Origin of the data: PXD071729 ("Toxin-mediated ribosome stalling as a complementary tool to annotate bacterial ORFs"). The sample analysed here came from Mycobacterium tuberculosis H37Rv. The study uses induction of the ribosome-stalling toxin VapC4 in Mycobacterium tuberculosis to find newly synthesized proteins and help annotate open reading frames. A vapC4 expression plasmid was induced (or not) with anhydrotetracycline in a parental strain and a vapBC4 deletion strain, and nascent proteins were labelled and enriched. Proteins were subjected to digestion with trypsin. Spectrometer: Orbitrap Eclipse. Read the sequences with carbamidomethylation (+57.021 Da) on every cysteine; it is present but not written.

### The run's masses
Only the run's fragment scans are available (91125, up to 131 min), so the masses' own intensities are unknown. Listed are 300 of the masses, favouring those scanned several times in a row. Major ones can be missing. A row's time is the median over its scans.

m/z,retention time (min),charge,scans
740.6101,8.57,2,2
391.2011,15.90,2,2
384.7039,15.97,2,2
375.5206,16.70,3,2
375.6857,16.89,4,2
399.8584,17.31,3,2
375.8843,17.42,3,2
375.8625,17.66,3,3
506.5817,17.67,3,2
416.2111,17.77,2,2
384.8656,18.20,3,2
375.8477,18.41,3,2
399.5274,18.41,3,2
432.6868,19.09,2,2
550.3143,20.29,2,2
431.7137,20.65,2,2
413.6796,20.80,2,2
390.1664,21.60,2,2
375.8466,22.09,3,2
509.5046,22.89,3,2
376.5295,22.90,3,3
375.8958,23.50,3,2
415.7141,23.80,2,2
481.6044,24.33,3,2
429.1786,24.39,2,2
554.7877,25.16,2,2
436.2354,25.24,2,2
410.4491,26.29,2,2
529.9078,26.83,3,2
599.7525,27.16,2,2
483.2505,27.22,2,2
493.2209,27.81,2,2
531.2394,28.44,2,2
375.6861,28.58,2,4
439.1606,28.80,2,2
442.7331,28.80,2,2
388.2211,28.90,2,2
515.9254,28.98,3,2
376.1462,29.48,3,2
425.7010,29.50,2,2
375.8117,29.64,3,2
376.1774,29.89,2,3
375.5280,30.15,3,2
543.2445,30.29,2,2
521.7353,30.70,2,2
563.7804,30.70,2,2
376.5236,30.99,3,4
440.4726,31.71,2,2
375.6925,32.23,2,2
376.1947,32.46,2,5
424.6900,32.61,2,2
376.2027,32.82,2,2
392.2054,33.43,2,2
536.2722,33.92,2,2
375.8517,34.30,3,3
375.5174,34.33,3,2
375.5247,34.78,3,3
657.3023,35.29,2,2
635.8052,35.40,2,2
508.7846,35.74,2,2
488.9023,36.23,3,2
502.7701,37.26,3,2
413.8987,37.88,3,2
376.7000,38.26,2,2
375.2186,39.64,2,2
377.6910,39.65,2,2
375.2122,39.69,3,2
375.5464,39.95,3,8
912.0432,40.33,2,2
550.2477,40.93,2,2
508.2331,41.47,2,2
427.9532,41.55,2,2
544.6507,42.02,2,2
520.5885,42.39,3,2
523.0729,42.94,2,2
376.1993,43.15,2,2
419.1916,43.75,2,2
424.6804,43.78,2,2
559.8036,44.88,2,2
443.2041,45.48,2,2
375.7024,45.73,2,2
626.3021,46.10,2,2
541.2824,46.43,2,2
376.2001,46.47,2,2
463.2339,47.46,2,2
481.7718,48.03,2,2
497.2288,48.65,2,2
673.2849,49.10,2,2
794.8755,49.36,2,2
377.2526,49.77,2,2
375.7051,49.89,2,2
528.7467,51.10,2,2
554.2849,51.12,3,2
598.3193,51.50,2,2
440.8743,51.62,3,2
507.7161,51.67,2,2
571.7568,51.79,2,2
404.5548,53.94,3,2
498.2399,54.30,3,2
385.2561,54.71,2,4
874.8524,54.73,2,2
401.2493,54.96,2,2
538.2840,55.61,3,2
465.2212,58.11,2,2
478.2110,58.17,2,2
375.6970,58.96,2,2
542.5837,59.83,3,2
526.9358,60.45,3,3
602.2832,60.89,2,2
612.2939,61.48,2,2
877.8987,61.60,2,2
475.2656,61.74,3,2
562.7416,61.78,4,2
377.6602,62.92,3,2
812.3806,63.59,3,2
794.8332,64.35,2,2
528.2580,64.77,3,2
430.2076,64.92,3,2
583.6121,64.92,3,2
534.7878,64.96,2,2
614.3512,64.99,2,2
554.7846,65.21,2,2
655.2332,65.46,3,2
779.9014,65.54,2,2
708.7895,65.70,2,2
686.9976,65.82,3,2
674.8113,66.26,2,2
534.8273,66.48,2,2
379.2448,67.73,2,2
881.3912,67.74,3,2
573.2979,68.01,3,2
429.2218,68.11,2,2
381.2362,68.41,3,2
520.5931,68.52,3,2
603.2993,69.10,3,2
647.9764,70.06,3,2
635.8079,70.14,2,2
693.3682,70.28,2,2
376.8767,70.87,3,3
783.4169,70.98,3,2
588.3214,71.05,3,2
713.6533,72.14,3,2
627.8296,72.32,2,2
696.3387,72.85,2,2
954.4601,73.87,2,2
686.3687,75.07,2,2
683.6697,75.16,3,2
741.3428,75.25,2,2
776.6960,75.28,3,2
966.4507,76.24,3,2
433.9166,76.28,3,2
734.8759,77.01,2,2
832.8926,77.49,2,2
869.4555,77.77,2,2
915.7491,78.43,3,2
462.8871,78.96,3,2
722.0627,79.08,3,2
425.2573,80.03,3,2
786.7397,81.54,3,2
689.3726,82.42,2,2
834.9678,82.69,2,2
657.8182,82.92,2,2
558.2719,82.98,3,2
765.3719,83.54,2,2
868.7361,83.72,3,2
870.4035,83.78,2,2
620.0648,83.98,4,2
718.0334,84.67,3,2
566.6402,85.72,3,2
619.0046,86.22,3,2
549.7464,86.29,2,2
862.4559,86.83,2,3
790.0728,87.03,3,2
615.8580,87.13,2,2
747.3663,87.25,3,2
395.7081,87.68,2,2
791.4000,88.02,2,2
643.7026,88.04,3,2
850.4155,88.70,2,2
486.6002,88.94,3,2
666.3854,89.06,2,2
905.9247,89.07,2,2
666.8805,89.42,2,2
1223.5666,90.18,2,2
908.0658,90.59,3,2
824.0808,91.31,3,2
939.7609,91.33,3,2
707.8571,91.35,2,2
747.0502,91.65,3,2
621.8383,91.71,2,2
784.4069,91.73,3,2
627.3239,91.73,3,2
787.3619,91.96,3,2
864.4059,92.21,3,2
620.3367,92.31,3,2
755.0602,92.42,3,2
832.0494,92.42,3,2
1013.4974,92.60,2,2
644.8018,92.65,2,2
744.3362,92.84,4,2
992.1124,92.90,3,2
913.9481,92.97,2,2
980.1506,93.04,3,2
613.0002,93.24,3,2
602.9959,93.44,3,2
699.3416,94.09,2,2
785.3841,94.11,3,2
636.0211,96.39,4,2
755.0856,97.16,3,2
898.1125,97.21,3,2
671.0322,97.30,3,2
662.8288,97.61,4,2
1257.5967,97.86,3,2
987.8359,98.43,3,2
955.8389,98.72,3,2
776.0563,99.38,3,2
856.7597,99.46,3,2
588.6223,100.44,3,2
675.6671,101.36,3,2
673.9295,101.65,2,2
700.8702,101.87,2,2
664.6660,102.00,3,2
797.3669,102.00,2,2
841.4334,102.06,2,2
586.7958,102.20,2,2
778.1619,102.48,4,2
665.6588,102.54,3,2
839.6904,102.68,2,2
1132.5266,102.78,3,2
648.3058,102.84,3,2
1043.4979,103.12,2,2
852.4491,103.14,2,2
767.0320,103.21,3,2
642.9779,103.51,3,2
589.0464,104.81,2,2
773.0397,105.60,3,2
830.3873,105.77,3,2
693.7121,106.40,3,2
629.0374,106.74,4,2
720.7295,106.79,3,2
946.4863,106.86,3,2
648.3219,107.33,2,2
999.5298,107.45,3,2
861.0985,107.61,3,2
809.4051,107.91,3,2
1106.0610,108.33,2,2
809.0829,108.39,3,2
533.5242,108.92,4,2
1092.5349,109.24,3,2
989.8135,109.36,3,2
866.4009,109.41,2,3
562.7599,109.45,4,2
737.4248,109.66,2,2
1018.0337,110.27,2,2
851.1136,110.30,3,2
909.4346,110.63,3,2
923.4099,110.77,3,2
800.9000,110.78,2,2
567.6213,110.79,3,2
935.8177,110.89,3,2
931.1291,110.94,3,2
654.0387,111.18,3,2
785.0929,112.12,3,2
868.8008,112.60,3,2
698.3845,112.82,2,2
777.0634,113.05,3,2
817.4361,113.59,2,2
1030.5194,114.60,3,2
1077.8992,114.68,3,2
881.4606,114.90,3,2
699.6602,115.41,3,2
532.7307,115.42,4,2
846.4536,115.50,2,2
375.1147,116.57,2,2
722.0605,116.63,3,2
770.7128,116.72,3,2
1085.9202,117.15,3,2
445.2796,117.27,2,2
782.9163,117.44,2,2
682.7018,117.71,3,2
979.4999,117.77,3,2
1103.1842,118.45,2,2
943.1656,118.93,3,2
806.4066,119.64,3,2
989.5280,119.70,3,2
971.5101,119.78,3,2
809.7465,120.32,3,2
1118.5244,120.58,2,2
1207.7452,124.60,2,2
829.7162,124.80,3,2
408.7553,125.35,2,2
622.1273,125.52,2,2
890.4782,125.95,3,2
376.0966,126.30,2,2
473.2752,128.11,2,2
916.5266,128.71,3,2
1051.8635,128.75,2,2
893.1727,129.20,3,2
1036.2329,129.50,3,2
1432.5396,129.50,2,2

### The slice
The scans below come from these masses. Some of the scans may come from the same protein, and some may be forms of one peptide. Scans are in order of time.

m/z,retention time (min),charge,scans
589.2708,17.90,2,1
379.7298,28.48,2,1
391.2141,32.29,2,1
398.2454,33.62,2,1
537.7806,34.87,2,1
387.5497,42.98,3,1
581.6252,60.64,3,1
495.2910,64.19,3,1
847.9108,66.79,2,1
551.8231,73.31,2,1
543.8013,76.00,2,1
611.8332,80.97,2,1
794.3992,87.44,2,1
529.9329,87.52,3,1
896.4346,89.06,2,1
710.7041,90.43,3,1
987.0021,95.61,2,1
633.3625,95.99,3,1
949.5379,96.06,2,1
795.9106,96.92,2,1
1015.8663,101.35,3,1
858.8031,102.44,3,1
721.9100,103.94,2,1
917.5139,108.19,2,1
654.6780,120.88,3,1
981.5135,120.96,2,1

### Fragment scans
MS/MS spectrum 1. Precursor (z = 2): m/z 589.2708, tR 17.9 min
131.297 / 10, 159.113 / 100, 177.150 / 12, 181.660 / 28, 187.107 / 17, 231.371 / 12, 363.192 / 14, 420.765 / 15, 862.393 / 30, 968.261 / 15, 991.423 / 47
Candidate: SVEGADQQSEK - 0.90
Peak identities: 159.113 -> a2; 187.107 -> b2; 363.192 -> y3; 862.393 -> y8; 991.423 -> y9

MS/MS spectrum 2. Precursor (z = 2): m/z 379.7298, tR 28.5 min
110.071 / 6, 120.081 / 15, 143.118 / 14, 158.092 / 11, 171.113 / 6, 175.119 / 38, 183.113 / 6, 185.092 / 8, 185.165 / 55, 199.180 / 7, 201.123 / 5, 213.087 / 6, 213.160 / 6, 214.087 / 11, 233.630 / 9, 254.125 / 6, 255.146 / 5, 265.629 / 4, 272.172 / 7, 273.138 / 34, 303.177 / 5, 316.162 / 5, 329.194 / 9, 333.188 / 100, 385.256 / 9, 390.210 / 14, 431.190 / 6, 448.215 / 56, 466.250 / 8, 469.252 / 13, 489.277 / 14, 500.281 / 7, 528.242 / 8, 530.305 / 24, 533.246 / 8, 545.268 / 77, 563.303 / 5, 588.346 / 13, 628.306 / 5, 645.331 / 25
Candidate: AVVVGASR - 0.99
Peak identities: 143.118 -> a2; 158.092 -> y1-NH3; 171.113 -> b2; 175.119 -> y1; 316.162 -> y3-NH3; 333.188 -> y3; 390.210 -> y4; 489.277 -> y5; 588.346 -> y6

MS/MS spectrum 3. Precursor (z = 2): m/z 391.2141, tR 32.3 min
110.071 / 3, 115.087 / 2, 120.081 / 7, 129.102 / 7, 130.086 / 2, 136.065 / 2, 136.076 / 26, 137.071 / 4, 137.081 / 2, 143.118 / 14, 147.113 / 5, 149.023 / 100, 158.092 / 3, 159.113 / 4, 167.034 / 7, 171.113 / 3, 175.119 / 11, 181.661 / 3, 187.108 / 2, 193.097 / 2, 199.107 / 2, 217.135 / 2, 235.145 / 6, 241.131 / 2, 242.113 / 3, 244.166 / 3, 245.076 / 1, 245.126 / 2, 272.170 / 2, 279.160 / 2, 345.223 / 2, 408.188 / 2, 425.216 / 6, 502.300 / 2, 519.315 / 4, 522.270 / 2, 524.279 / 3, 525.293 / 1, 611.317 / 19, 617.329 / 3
Candidate: AVSVYSR - 0.98
Peak identities: 136.076 -> imm(Y); 137.081 -> imm(Y) isotope; 143.118 -> a2; 158.092 -> y1-NH3; 171.113 -> b2; 175.119 -> y1; 245.126 -> y2-NH3; 408.188 -> y3-NH3; 425.216 -> y3; 524.279 -> y4; 611.317 -> y5

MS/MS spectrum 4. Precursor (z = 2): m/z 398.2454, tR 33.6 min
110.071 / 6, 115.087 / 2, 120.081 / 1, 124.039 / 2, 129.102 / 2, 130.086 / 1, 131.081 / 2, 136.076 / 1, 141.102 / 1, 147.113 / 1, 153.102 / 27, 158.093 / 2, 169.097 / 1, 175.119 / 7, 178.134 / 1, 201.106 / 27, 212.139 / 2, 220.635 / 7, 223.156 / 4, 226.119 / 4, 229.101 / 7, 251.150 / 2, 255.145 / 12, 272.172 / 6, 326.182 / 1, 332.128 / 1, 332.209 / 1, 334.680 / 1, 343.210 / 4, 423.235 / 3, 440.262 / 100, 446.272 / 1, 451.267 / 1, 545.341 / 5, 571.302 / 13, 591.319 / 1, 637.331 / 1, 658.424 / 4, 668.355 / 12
Candidate: HLVLASR - 0.90
Peak identities: 110.071 -> imm(H); 158.093 -> y1-NH3; 175.119 -> y1; 223.156 -> a2; 251.150 -> b2; 332.209 -> b3-H2O; 446.272 -> y4; 545.341 -> y5; 658.424 -> y6

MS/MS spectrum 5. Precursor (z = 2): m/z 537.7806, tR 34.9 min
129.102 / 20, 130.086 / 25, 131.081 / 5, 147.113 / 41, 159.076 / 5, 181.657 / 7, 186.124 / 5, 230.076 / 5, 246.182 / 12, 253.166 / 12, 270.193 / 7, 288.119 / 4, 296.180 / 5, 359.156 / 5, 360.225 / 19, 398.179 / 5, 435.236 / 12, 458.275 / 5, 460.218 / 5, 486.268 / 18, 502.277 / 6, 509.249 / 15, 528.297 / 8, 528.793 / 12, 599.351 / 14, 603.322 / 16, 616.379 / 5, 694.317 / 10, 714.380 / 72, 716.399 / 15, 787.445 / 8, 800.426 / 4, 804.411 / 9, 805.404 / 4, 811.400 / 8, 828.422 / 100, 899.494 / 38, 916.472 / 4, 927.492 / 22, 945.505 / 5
Candidate: SAEALTAQAGR - 0.90
Peak identities: 131.081 -> a2; 159.076 -> b2; 288.119 -> b3; 359.156 -> b4; 502.277 -> y5; 603.322 -> y6; 716.399 -> y7; 787.445 -> y8; 916.472 -> y9
Another precursor seems to contribute: LRSEIDNVK (2+, m/z 537.30): 147.113 -> y1; 246.182 -> y2; 270.193 -> b2; 360.225 -> y3; 486.268 -> b4; 599.351 -> b5; 714.380 -> b6; 804.411 -> y7; 828.422 -> b7; 927.492 -> b8

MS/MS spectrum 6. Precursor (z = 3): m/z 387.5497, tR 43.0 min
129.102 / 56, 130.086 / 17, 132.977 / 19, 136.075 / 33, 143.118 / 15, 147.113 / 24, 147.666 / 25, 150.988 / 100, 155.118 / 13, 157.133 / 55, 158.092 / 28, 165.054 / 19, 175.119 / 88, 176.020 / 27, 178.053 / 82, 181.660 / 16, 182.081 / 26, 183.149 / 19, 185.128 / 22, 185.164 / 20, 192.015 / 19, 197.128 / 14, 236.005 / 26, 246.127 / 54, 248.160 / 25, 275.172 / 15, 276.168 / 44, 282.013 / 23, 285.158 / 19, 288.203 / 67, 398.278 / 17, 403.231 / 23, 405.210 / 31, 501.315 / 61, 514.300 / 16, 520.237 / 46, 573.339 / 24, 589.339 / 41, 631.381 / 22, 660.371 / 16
Candidate: KVAVELDETR via the M+1 peak - 0.99
Peak identities: 158.092 -> y1-NH3; 175.119 -> y1; 276.168 -> y2; 398.278 -> b4; 405.210 -> y3; 520.237 -> y4

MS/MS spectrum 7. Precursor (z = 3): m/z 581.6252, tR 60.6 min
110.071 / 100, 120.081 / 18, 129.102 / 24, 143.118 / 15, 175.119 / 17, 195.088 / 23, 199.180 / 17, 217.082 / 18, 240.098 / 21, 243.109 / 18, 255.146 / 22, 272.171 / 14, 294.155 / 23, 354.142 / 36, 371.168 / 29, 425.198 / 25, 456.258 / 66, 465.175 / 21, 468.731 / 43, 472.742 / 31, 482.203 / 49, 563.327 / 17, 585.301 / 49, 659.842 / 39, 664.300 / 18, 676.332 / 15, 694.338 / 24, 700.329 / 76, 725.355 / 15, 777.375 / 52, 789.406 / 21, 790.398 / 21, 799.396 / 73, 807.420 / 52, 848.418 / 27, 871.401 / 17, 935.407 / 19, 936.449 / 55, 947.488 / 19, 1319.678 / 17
Candidate: HGVMPATLHVDEPSPR - 0.99
Peak identities: 110.071 -> imm(H); 175.119 -> y1; 195.088 -> b2; 255.146 -> y2-NH3; 272.171 -> y2; 294.155 -> b3; 425.198 -> b4; 456.258 -> y4; 468.731 -> y8++; 472.742 -> b9++; 585.301 -> y5; 659.842 -> y12++; 694.338 -> b7; 700.329 -> y6; 725.355 -> y13++; 789.406 -> b8-H2O; 799.396 -> y7; 807.420 -> b8; 936.449 -> y8

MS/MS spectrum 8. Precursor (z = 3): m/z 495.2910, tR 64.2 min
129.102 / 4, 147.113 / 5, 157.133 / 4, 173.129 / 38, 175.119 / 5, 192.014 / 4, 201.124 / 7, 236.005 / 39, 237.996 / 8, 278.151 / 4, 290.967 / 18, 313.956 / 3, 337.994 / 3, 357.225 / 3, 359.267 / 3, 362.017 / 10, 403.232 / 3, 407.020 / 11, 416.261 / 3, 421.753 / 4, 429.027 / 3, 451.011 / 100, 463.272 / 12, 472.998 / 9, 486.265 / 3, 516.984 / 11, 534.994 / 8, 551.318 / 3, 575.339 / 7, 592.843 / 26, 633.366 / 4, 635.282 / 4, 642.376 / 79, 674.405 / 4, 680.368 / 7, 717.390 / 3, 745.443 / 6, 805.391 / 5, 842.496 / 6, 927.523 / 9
Candidate: SLVTRPITAEQLR - 0.99
Peak identities: 173.129 -> a2; 175.119 -> y1; 201.124 -> b2; 357.225 -> int VTR; 416.261 -> y3; 592.843 -> y10++; 633.366 -> y11-H2O++; 642.376 -> y11++; 717.390 -> y6; 927.523 -> y8
Another precursor seems to contribute: M[+15.9949]PAVTDLVK (2+, m/z 495.27): 147.113 -> y1; 359.267 -> y3; 575.339 -> y5; 674.405 -> y6; 745.443 -> y7; 842.496 -> y8

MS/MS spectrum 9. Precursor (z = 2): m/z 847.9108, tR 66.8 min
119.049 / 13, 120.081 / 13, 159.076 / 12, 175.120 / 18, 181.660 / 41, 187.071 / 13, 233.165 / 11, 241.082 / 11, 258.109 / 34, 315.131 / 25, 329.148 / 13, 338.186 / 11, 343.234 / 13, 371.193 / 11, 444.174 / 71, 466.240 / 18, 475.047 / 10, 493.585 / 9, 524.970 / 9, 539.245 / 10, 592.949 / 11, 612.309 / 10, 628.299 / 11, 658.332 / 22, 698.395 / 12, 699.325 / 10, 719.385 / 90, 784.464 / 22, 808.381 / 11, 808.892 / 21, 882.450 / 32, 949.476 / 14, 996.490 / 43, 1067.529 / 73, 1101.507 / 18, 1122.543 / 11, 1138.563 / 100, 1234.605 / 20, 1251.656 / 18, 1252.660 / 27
Candidate: DAQEIAANYPGVQYR - 0.99
Peak identities: 159.076 -> a2; 175.120 -> y1; 187.071 -> b2; 258.109 -> int QE; 315.131 -> b3; 329.148 -> int AQE; 338.186 -> y2; 371.193 -> int QEI; 444.174 -> b4; 466.240 -> y3; 539.245 -> b5-H2O; 628.299 -> b6; 699.325 -> b7; 719.385 -> y6; 882.450 -> y7; 996.490 -> y8; 1067.529 -> y9; 1138.563 -> y10; 1234.605 -> y11-NH3; 1251.656 -> y11; 1252.660 -> y11 isotope

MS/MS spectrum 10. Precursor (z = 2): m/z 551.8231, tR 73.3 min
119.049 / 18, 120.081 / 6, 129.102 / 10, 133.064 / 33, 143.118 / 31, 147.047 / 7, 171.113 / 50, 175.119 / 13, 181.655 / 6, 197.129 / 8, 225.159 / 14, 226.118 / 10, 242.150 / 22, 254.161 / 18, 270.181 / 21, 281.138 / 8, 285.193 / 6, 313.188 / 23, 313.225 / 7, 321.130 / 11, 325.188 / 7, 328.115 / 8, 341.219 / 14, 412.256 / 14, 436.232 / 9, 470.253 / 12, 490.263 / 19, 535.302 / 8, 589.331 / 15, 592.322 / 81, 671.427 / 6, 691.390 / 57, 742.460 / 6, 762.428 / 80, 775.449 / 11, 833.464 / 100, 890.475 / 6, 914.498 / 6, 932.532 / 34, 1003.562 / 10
Candidate: VAVAAVGVNFR - 0.99
Peak identities: 120.081 -> imm(F); 143.118 -> a2; 171.113 -> b2; 175.119 -> y1; 242.150 -> int AVA; 270.181 -> b3; 313.188 -> int AVAA; 313.225 -> a4; 341.219 -> b4; 412.256 -> b5; 436.232 -> y3; 535.302 -> y4; 592.322 -> y5; 691.390 -> y6; 762.428 -> y7; 833.464 -> y8; 932.532 -> y9; 1003.562 -> y10

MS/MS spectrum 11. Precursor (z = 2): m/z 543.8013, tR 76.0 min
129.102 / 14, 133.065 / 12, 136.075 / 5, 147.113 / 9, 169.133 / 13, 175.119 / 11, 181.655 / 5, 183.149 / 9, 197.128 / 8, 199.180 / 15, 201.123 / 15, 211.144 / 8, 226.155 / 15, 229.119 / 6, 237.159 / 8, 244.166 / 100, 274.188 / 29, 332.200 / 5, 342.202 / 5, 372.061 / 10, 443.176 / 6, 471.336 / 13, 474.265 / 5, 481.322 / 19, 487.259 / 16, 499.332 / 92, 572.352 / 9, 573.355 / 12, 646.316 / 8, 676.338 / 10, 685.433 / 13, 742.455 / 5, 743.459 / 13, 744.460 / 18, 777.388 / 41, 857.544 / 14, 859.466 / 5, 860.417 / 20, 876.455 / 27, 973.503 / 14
Candidate: LPVTTWDVR - 0.99
Peak identities: 175.119 -> y1; 183.149 -> a2; 211.144 -> b2; 274.188 -> y2; 487.259 -> y8++; 676.338 -> y5; 777.388 -> y6; 876.455 -> y7; 973.503 -> y8
Another precursor seems to contribute: EVIGIAAGVVR (2+, m/z 542.33): 229.119 -> b2; 342.202 -> b3; 572.352 -> y6; 685.433 -> y7; 742.455 -> y8

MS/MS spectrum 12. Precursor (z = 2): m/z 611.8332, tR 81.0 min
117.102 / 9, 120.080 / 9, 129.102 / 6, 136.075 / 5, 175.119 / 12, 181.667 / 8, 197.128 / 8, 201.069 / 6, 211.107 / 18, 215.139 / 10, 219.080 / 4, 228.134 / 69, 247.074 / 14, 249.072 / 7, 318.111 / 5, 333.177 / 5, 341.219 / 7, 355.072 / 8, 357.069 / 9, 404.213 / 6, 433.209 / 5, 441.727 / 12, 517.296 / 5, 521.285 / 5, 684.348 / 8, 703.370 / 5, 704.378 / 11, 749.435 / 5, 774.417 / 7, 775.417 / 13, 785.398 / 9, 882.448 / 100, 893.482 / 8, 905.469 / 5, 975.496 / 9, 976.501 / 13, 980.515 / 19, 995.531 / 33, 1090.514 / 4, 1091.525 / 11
Candidate: VQLPTYAFQR - 0.99
Peak identities: 120.080 -> imm(F); 136.075 -> imm(Y); 175.119 -> y1; 211.107 -> b2-NH3; 228.134 -> b2; 341.219 -> b3; 433.209 -> y7-NH3++; 441.727 -> y7++; 521.285 -> y4; 684.348 -> y5; 785.398 -> y6; 882.448 -> y7; 995.531 -> y8

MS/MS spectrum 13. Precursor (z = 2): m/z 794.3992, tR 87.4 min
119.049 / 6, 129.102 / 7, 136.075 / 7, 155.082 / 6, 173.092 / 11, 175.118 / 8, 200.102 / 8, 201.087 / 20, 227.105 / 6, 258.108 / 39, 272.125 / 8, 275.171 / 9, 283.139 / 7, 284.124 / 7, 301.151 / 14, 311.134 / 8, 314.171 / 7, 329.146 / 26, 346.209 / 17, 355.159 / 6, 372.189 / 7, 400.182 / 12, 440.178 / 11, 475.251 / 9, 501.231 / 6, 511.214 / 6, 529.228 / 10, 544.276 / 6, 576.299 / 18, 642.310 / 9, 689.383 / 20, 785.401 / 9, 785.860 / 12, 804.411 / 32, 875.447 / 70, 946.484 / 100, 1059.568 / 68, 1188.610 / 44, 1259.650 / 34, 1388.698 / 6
Candidate: AEGAAELAADLTEAGAK - 0.99
Peak identities: 129.102 -> y1-H2O; 173.092 -> a2; 200.102 -> int GAA; 201.087 -> b2; 258.108 -> b3; 272.125 -> int AAE; 275.171 -> y3; 301.151 -> a4; 311.134 -> b4-H2O; 314.171 -> int AEL; 329.146 -> b4; 346.209 -> y4; 372.189 -> a5; 400.182 -> b5; 475.251 -> y5; 501.231 -> a6; 511.214 -> b6-H2O; 529.228 -> b6; 576.299 -> y6; 642.310 -> b7; 689.383 -> y7; 804.411 -> y8; 875.447 -> y9; 946.484 -> y10; 1059.568 -> y11; 1188.610 -> y12; 1259.650 -> y13

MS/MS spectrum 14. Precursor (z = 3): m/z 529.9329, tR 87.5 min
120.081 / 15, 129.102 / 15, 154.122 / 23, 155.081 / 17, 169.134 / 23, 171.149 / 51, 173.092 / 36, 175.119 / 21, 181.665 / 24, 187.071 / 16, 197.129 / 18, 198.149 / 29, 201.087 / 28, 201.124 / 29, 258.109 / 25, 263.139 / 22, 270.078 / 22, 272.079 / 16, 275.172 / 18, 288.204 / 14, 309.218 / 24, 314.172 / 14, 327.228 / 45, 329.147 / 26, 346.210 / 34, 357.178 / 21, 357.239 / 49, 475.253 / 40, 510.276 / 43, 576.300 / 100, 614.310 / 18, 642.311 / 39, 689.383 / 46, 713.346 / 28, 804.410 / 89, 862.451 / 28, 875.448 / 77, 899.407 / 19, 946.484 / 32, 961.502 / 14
The same neutral mass as scan 13, in a different charge state and at about the same time. Shared peaks include scan 13's y3, y4, y5, y6, y7, y8, y9 and y10.
Candidate: AEGAAELAADLTEAGAK - 0.99
Peak identities: 129.102 -> y1-H2O; 173.092 -> a2; 187.071 -> int EG; 201.087 -> b2; 201.124 -> y2-NH3; 258.109 -> b3; 275.172 -> y3; 314.172 -> int AEL; 329.147 -> b4; 346.210 -> y4; 475.253 -> y5; 576.300 -> y6; 642.311 -> b7; 689.383 -> y7; 713.346 -> b8; 804.410 -> y8; 875.448 -> y9; 899.407 -> b10; 946.484 -> y10

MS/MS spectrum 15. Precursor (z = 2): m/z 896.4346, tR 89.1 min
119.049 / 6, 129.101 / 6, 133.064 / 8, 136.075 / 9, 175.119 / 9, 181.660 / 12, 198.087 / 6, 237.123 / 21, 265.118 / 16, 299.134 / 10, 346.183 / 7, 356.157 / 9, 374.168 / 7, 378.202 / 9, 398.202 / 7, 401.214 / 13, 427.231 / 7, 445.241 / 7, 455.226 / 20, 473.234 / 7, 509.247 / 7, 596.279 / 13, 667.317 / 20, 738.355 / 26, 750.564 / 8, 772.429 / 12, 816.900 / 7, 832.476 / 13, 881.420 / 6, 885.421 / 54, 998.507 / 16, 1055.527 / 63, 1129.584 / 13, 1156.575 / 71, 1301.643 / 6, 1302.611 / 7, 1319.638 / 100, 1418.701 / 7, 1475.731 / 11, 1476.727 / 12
Candidate: GSATGVYTGIFAASYGNR - 0.99
Peak identities: 136.075 -> imm(Y); 175.119 -> y1; 198.087 -> b3-H2O; 299.134 -> b4-H2O; 346.183 -> y3; 356.157 -> b5-H2O; 374.168 -> b5; 445.241 -> a6; 455.226 -> b6-H2O; 473.234 -> b6; 509.247 -> y4; 596.279 -> y5; 667.317 -> y6; 738.355 -> y7; 885.421 -> y8; 998.507 -> y9; 1055.527 -> y10; 1156.575 -> y11; 1302.611 -> y12-NH3; 1319.638 -> y12; 1418.701 -> y13; 1475.731 -> y14; 1476.727 -> y14 isotope
Another precursor seems to contribute: TYLAMCSVEGGM[+15.9949]EIEEVAATKPER (3+, m/z 896.42): 265.118 -> b2; 378.202 -> b3; 401.214 -> y3; 772.429 -> y7; 1129.584 -> y10

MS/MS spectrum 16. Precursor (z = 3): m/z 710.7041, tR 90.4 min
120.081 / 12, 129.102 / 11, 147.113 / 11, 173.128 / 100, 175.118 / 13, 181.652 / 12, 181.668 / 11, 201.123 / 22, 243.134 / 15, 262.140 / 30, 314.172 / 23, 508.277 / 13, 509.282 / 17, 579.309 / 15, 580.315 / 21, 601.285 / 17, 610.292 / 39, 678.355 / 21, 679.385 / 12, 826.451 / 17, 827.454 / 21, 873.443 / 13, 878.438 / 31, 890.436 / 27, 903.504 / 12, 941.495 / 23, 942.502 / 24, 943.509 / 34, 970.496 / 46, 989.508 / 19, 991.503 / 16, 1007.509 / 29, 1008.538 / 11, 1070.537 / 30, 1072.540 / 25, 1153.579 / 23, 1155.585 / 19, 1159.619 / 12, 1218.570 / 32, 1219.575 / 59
Candidate: RGSELFAEVVAPGEAGVAVDR via the M+1 peak - 0.80
Peak identities: 120.081 -> imm(F); 175.118 -> y1; 580.315 -> b11++; 873.443 -> y9; 890.436 -> b8; 970.496 -> y10; 989.508 -> b9; 1159.619 -> b11

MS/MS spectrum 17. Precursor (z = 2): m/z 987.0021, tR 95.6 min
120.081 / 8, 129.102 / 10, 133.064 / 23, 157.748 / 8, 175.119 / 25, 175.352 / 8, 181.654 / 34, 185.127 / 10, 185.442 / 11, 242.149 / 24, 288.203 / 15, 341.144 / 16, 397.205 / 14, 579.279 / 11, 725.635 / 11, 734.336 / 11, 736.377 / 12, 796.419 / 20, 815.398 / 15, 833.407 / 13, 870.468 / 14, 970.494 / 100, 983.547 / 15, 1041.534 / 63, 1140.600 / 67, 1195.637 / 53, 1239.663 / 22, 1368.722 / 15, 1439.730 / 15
Candidate: GSELFAEVVAPGEAGVAVDR - 0.90
Peak identities: 120.081 -> imm(F); 175.119 -> y1; 734.336 -> b7; 815.398 -> b8-H2O; 833.407 -> b8; 970.494 -> y10; 1041.534 -> y11; 1140.600 -> y12; 1239.663 -> y13; 1368.722 -> y14; 1439.730 -> y15

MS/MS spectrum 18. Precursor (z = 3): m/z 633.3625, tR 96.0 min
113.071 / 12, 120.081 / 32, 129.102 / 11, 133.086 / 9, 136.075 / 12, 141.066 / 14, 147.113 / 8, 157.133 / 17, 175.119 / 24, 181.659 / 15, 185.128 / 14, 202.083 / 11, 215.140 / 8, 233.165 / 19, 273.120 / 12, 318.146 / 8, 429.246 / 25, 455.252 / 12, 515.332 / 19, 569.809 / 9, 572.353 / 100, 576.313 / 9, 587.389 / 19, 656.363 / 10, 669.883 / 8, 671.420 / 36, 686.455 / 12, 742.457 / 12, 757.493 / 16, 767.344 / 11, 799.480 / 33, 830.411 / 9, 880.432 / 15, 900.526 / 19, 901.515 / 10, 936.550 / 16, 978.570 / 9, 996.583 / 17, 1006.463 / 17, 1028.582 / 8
Candidate: LADGTVVITGATGAVGGVLAR - 0.99
Peak identities: 157.133 -> a2; 175.119 -> y1; 185.128 -> b2; 215.140 -> int IT; 515.332 -> y5; 572.353 -> y6; 656.363 -> b7; 671.420 -> y7; 742.457 -> y8; 799.480 -> y9; 900.526 -> y10; 1028.582 -> y12

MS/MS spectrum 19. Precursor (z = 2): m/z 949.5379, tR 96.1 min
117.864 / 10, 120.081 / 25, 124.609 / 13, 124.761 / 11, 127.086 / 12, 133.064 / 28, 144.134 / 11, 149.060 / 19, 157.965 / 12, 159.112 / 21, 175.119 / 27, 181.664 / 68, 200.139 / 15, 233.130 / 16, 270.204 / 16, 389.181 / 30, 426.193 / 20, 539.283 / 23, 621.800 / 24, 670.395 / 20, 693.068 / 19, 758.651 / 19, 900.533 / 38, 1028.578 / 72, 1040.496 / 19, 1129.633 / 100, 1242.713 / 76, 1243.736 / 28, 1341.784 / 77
The same neutral mass as scan 18, in a different charge state and at about the same time. Recurring here: that scan's y1, y10 and y12.
Candidate: LADGTVVITGATGAVGGVLAR - 0.90
Peak identities: 175.119 -> y1; 539.283 -> b6-H2O; 900.533 -> y10; 1028.578 -> y12; 1129.633 -> y13; 1242.713 -> y14; 1341.784 -> y15

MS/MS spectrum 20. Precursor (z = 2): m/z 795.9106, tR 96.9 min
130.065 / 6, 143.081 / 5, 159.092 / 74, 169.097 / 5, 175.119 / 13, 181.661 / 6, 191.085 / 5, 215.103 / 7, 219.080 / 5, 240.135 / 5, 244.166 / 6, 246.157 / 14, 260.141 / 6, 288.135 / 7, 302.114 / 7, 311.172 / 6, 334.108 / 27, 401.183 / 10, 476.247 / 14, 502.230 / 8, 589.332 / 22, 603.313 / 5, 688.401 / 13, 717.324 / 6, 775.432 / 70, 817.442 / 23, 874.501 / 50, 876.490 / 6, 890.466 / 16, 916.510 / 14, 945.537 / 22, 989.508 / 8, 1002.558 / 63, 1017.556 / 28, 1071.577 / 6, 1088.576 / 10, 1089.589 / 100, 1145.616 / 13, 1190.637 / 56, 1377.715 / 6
Candidate: VDWTSGAVSVLTEAR - 0.99
Peak identities: 159.092 -> imm(W); 175.119 -> y1; 215.103 -> b2; 246.157 -> y2; 260.141 -> int WT-CO; 288.135 -> int WT; 302.114 -> int DW; 401.183 -> b3; 476.247 -> y4; 502.230 -> b4; 589.332 -> y5; 688.401 -> y6; 717.324 -> b7; 775.432 -> y7; 874.501 -> y8; 945.537 -> y9; 1002.558 -> y10; 1071.577 -> y11-H2O; 1089.589 -> y11; 1190.637 -> y12

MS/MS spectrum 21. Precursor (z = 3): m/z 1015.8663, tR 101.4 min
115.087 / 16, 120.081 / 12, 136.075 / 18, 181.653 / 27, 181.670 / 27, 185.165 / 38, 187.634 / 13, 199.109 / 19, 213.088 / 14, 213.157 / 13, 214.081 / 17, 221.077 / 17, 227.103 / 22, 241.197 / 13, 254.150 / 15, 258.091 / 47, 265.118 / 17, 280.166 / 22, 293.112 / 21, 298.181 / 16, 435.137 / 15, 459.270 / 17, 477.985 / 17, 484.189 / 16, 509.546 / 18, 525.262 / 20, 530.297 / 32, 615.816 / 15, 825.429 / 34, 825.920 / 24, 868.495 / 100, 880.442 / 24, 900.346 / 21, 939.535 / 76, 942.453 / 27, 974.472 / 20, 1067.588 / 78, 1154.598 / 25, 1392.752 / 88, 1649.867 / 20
Candidate: LAAGGGGTLEDLVIQPCPEVQAPLQAGQVR via the M+1 peak - 0.90
Peak identities: 185.165 -> int LV-CO; 199.109 -> int PE-CO; 213.157 -> int LV; 227.103 -> int PE; 258.091 -> int PC; 459.270 -> y4; 525.262 -> int PEVQA; 530.297 -> y5; 825.429 -> y15++; 868.495 -> y8; 880.442 -> y16-H2O++; 939.535 -> y9; 942.453 -> b11; 1067.588 -> y10; 1154.598 -> b13; 1392.752 -> y13; 1649.867 -> y15

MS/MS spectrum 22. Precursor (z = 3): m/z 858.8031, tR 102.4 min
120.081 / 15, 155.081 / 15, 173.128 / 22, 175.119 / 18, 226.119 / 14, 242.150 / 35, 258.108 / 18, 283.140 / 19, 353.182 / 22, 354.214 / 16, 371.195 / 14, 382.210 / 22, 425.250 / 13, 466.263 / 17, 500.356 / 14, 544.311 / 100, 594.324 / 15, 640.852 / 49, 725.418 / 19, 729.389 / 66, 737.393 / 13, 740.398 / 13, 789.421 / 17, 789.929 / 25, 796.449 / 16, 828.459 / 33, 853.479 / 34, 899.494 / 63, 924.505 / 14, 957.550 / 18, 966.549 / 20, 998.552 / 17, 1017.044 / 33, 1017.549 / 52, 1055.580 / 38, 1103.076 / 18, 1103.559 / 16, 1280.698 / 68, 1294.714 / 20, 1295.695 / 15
Candidate: EQLIAGLAGLAAGEPGAGVAVGQPGSVGK - 0.90
Peak identities: 155.081 -> int PG; 226.119 -> int QP; 242.150 -> int QL; 258.108 -> b2; 283.140 -> int GQP; 353.182 -> b3-H2O; 371.195 -> b3; 382.210 -> int VGQP; 466.263 -> b4-H2O; 544.311 -> y6; 594.324 -> b6-H2O; 640.852 -> y15++; 725.418 -> b7; 729.389 -> y8; 796.449 -> b8; 828.459 -> y9; 853.479 -> b9; 899.494 -> y10; 966.549 -> b10; 998.552 -> y11; 1055.580 -> y12; 1280.698 -> y15; 1294.714 -> b14

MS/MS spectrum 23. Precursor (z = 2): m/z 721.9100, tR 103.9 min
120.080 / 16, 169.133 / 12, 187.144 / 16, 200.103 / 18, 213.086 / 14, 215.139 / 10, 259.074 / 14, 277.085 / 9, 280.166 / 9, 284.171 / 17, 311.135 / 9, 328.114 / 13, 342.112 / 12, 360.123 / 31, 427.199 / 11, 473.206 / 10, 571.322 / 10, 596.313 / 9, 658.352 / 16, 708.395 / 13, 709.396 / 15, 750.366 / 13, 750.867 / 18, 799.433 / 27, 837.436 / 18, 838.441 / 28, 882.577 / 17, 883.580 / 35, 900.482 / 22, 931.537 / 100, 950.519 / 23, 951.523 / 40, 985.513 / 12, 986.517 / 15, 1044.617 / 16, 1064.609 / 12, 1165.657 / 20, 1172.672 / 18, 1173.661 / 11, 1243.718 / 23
Candidate: AQAGALPALFSGLAR - 0.90
Peak identities: 120.080 -> imm(F); 200.103 -> b2; 311.135 -> b4-NH3; 931.537 -> y9; 1044.617 -> y10; 1172.672 -> y12; 1243.718 -> y13

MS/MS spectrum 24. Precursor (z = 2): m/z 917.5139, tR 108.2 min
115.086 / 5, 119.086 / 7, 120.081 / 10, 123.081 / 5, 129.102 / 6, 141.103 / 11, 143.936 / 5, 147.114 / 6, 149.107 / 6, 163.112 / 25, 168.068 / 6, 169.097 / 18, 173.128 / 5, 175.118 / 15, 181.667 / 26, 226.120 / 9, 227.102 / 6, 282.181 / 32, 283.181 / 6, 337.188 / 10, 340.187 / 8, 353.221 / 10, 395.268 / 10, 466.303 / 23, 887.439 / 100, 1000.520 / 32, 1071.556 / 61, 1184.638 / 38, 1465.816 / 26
Candidate: LSPAPALLALPAAESAWR - 0.90
Peak identities: 141.103 -> int PA-CO; 169.097 -> int PA; 173.128 -> a2; 175.118 -> y1; 282.181 -> int PAL; 337.188 -> int PAPA; 353.221 -> int APAL; 395.268 -> int PALL; 466.303 -> int PALLA; 887.439 -> y8; 1000.520 -> y9; 1071.556 -> y10; 1184.638 -> y11; 1465.816 -> y14

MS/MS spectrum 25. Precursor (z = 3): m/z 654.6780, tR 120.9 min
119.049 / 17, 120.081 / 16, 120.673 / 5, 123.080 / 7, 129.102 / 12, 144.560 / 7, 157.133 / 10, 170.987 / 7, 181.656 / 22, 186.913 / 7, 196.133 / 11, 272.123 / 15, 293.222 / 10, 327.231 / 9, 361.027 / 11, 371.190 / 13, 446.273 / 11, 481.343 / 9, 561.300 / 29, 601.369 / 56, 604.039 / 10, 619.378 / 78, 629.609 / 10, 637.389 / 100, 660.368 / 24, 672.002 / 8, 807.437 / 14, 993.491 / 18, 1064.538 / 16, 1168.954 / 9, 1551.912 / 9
Candidate: GVDVVLDSLAGEFVDASLR - 0.90
Peak identities: 120.081 -> imm(F); 129.102 -> a2; 272.123 -> b3; 371.190 -> b4; 446.273 -> y4; 561.300 -> y5; 660.368 -> y6; 807.437 -> y7; 1064.538 -> y10

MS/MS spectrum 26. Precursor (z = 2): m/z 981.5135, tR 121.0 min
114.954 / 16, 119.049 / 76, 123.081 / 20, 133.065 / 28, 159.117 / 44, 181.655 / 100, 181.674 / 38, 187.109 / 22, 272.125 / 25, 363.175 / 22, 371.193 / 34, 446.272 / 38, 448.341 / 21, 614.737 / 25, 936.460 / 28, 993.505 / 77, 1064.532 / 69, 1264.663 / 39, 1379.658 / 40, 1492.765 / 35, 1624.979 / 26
Same neutral mass as scan 25, at another charge and at about the same time. The peaks in common include scan 25's b3, b4, y4 and y10.
Candidate: GVDVVLDSLAGEFVDASLR - 0.99
Peak identities: 272.125 -> b3; 371.193 -> b4; 446.272 -> y4; 936.460 -> y8; 993.505 -> y9; 1064.532 -> y10; 1264.663 -> y12; 1379.658 -> y13; 1492.765 -> y14

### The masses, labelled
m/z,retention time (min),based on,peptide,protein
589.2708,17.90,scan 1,SVEGADQQSEK,Type I polyketide synthase (A0ABD4PX19)
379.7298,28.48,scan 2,AVVVGASR,Type I polyketide synthase (A0ABD4PX19)
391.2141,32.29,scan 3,AVSVYSR,Type I polyketide synthase (A0ABD4PX19)
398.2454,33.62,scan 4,HLVLASR,Type I polyketide synthase (A0ABD4PX19)
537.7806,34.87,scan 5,SAEALTAQAGR,Type I polyketide synthase (A0ABD4PX19)
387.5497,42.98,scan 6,KVAVELDETR via the M+1 peak,Type I polyketide synthase (A0ABD4PX19)
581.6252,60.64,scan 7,HGVMPATLHVDEPSPR,Type I polyketide synthase (A0ABD4PX19)
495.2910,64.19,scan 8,SLVTRPITAEQLR,Type I polyketide synthase (A0ABD4PX19)
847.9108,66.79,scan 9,DAQEIAANYPGVQYR,Type I polyketide synthase (A0ABD4PX19)
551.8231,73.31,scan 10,VAVAAVGVNFR,Type I polyketide synthase (A0ABD4PX19)
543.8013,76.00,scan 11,LPVTTWDVR,Type I polyketide synthase (A0ABD4PX19)
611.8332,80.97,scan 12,VQLPTYAFQR,Type I polyketide synthase (A0ABD4PX19)
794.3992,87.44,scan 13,AEGAAELAADLTEAGAK,Type I polyketide synthase (A0ABD4PX19)
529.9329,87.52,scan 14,AEGAAELAADLTEAGAK,Type I polyketide synthase (A0ABD4PX19)
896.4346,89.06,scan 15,GSATGVYTGIFAASYGNR,Type I polyketide synthase (A0ABD4PX19)
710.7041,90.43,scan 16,RGSELFAEVVAPGEAGVAVDR via the M+1 peak (uncertain),"Type I polyketide synthase (A0ABD4PX19), if the peptide is right"
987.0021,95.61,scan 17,GSELFAEVVAPGEAGVAVDR,Type I polyketide synthase (A0ABD4PX19)
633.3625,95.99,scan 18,LADGTVVITGATGAVGGVLAR,Type I polyketide synthase (A0ABD4PX19)
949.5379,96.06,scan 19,LADGTVVITGATGAVGGVLAR,Type I polyketide synthase (A0ABD4PX19)
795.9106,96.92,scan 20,VDWTSGAVSVLTEAR,Type I polyketide synthase (A0ABD4PX19)
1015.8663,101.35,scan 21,LAAGGGGTLEDLVIQPCPEVQAPLQAGQVR via the M+1 peak,Type I polyketide synthase (A0ABD4PX19)
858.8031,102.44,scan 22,EQLIAGLAGLAAGEPGAGVAVGQPGSVGK,Type I polyketide synthase (A0ABD4PX19)
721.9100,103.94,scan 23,AQAGALPALFSGLAR,Type I polyketide synthase (A0ABD4PX19)
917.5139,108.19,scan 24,LSPAPALLALPAAESAWR,Type I polyketide synthase (A0ABD4PX19)
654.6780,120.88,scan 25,GVDVVLDSLAGEFVDASLR,Type I polyketide synthase (A0ABD4PX19)
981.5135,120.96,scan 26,GVDVVLDSLAGEFVDASLR,Type I polyketide synthase (A0ABD4PX19)

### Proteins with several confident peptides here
- Scans 1, 2, 3, 4, 5, 6, 7, 8, 9, 10, 11, 12, 13, 14, 15, 17, 18, 19, 20, 21, 22, 23, 24, 25 and 26: 22 peptides of Type I polyketide synthase (J8J21_07430, A0ABD4PX19). These scans cover residues 2-12, 19-28, 153-170, 403-433, 497-507, 537-573, 902-911, 1030-1036, 1103-1122, 1198-1210, 1377-1435, 1597-1615, 1633-1647, 1678-1686, 1716-1736, 1746-1752, 1757-1773 and 1957-1971 of its 2107 residues. Scan 16 may belong here too.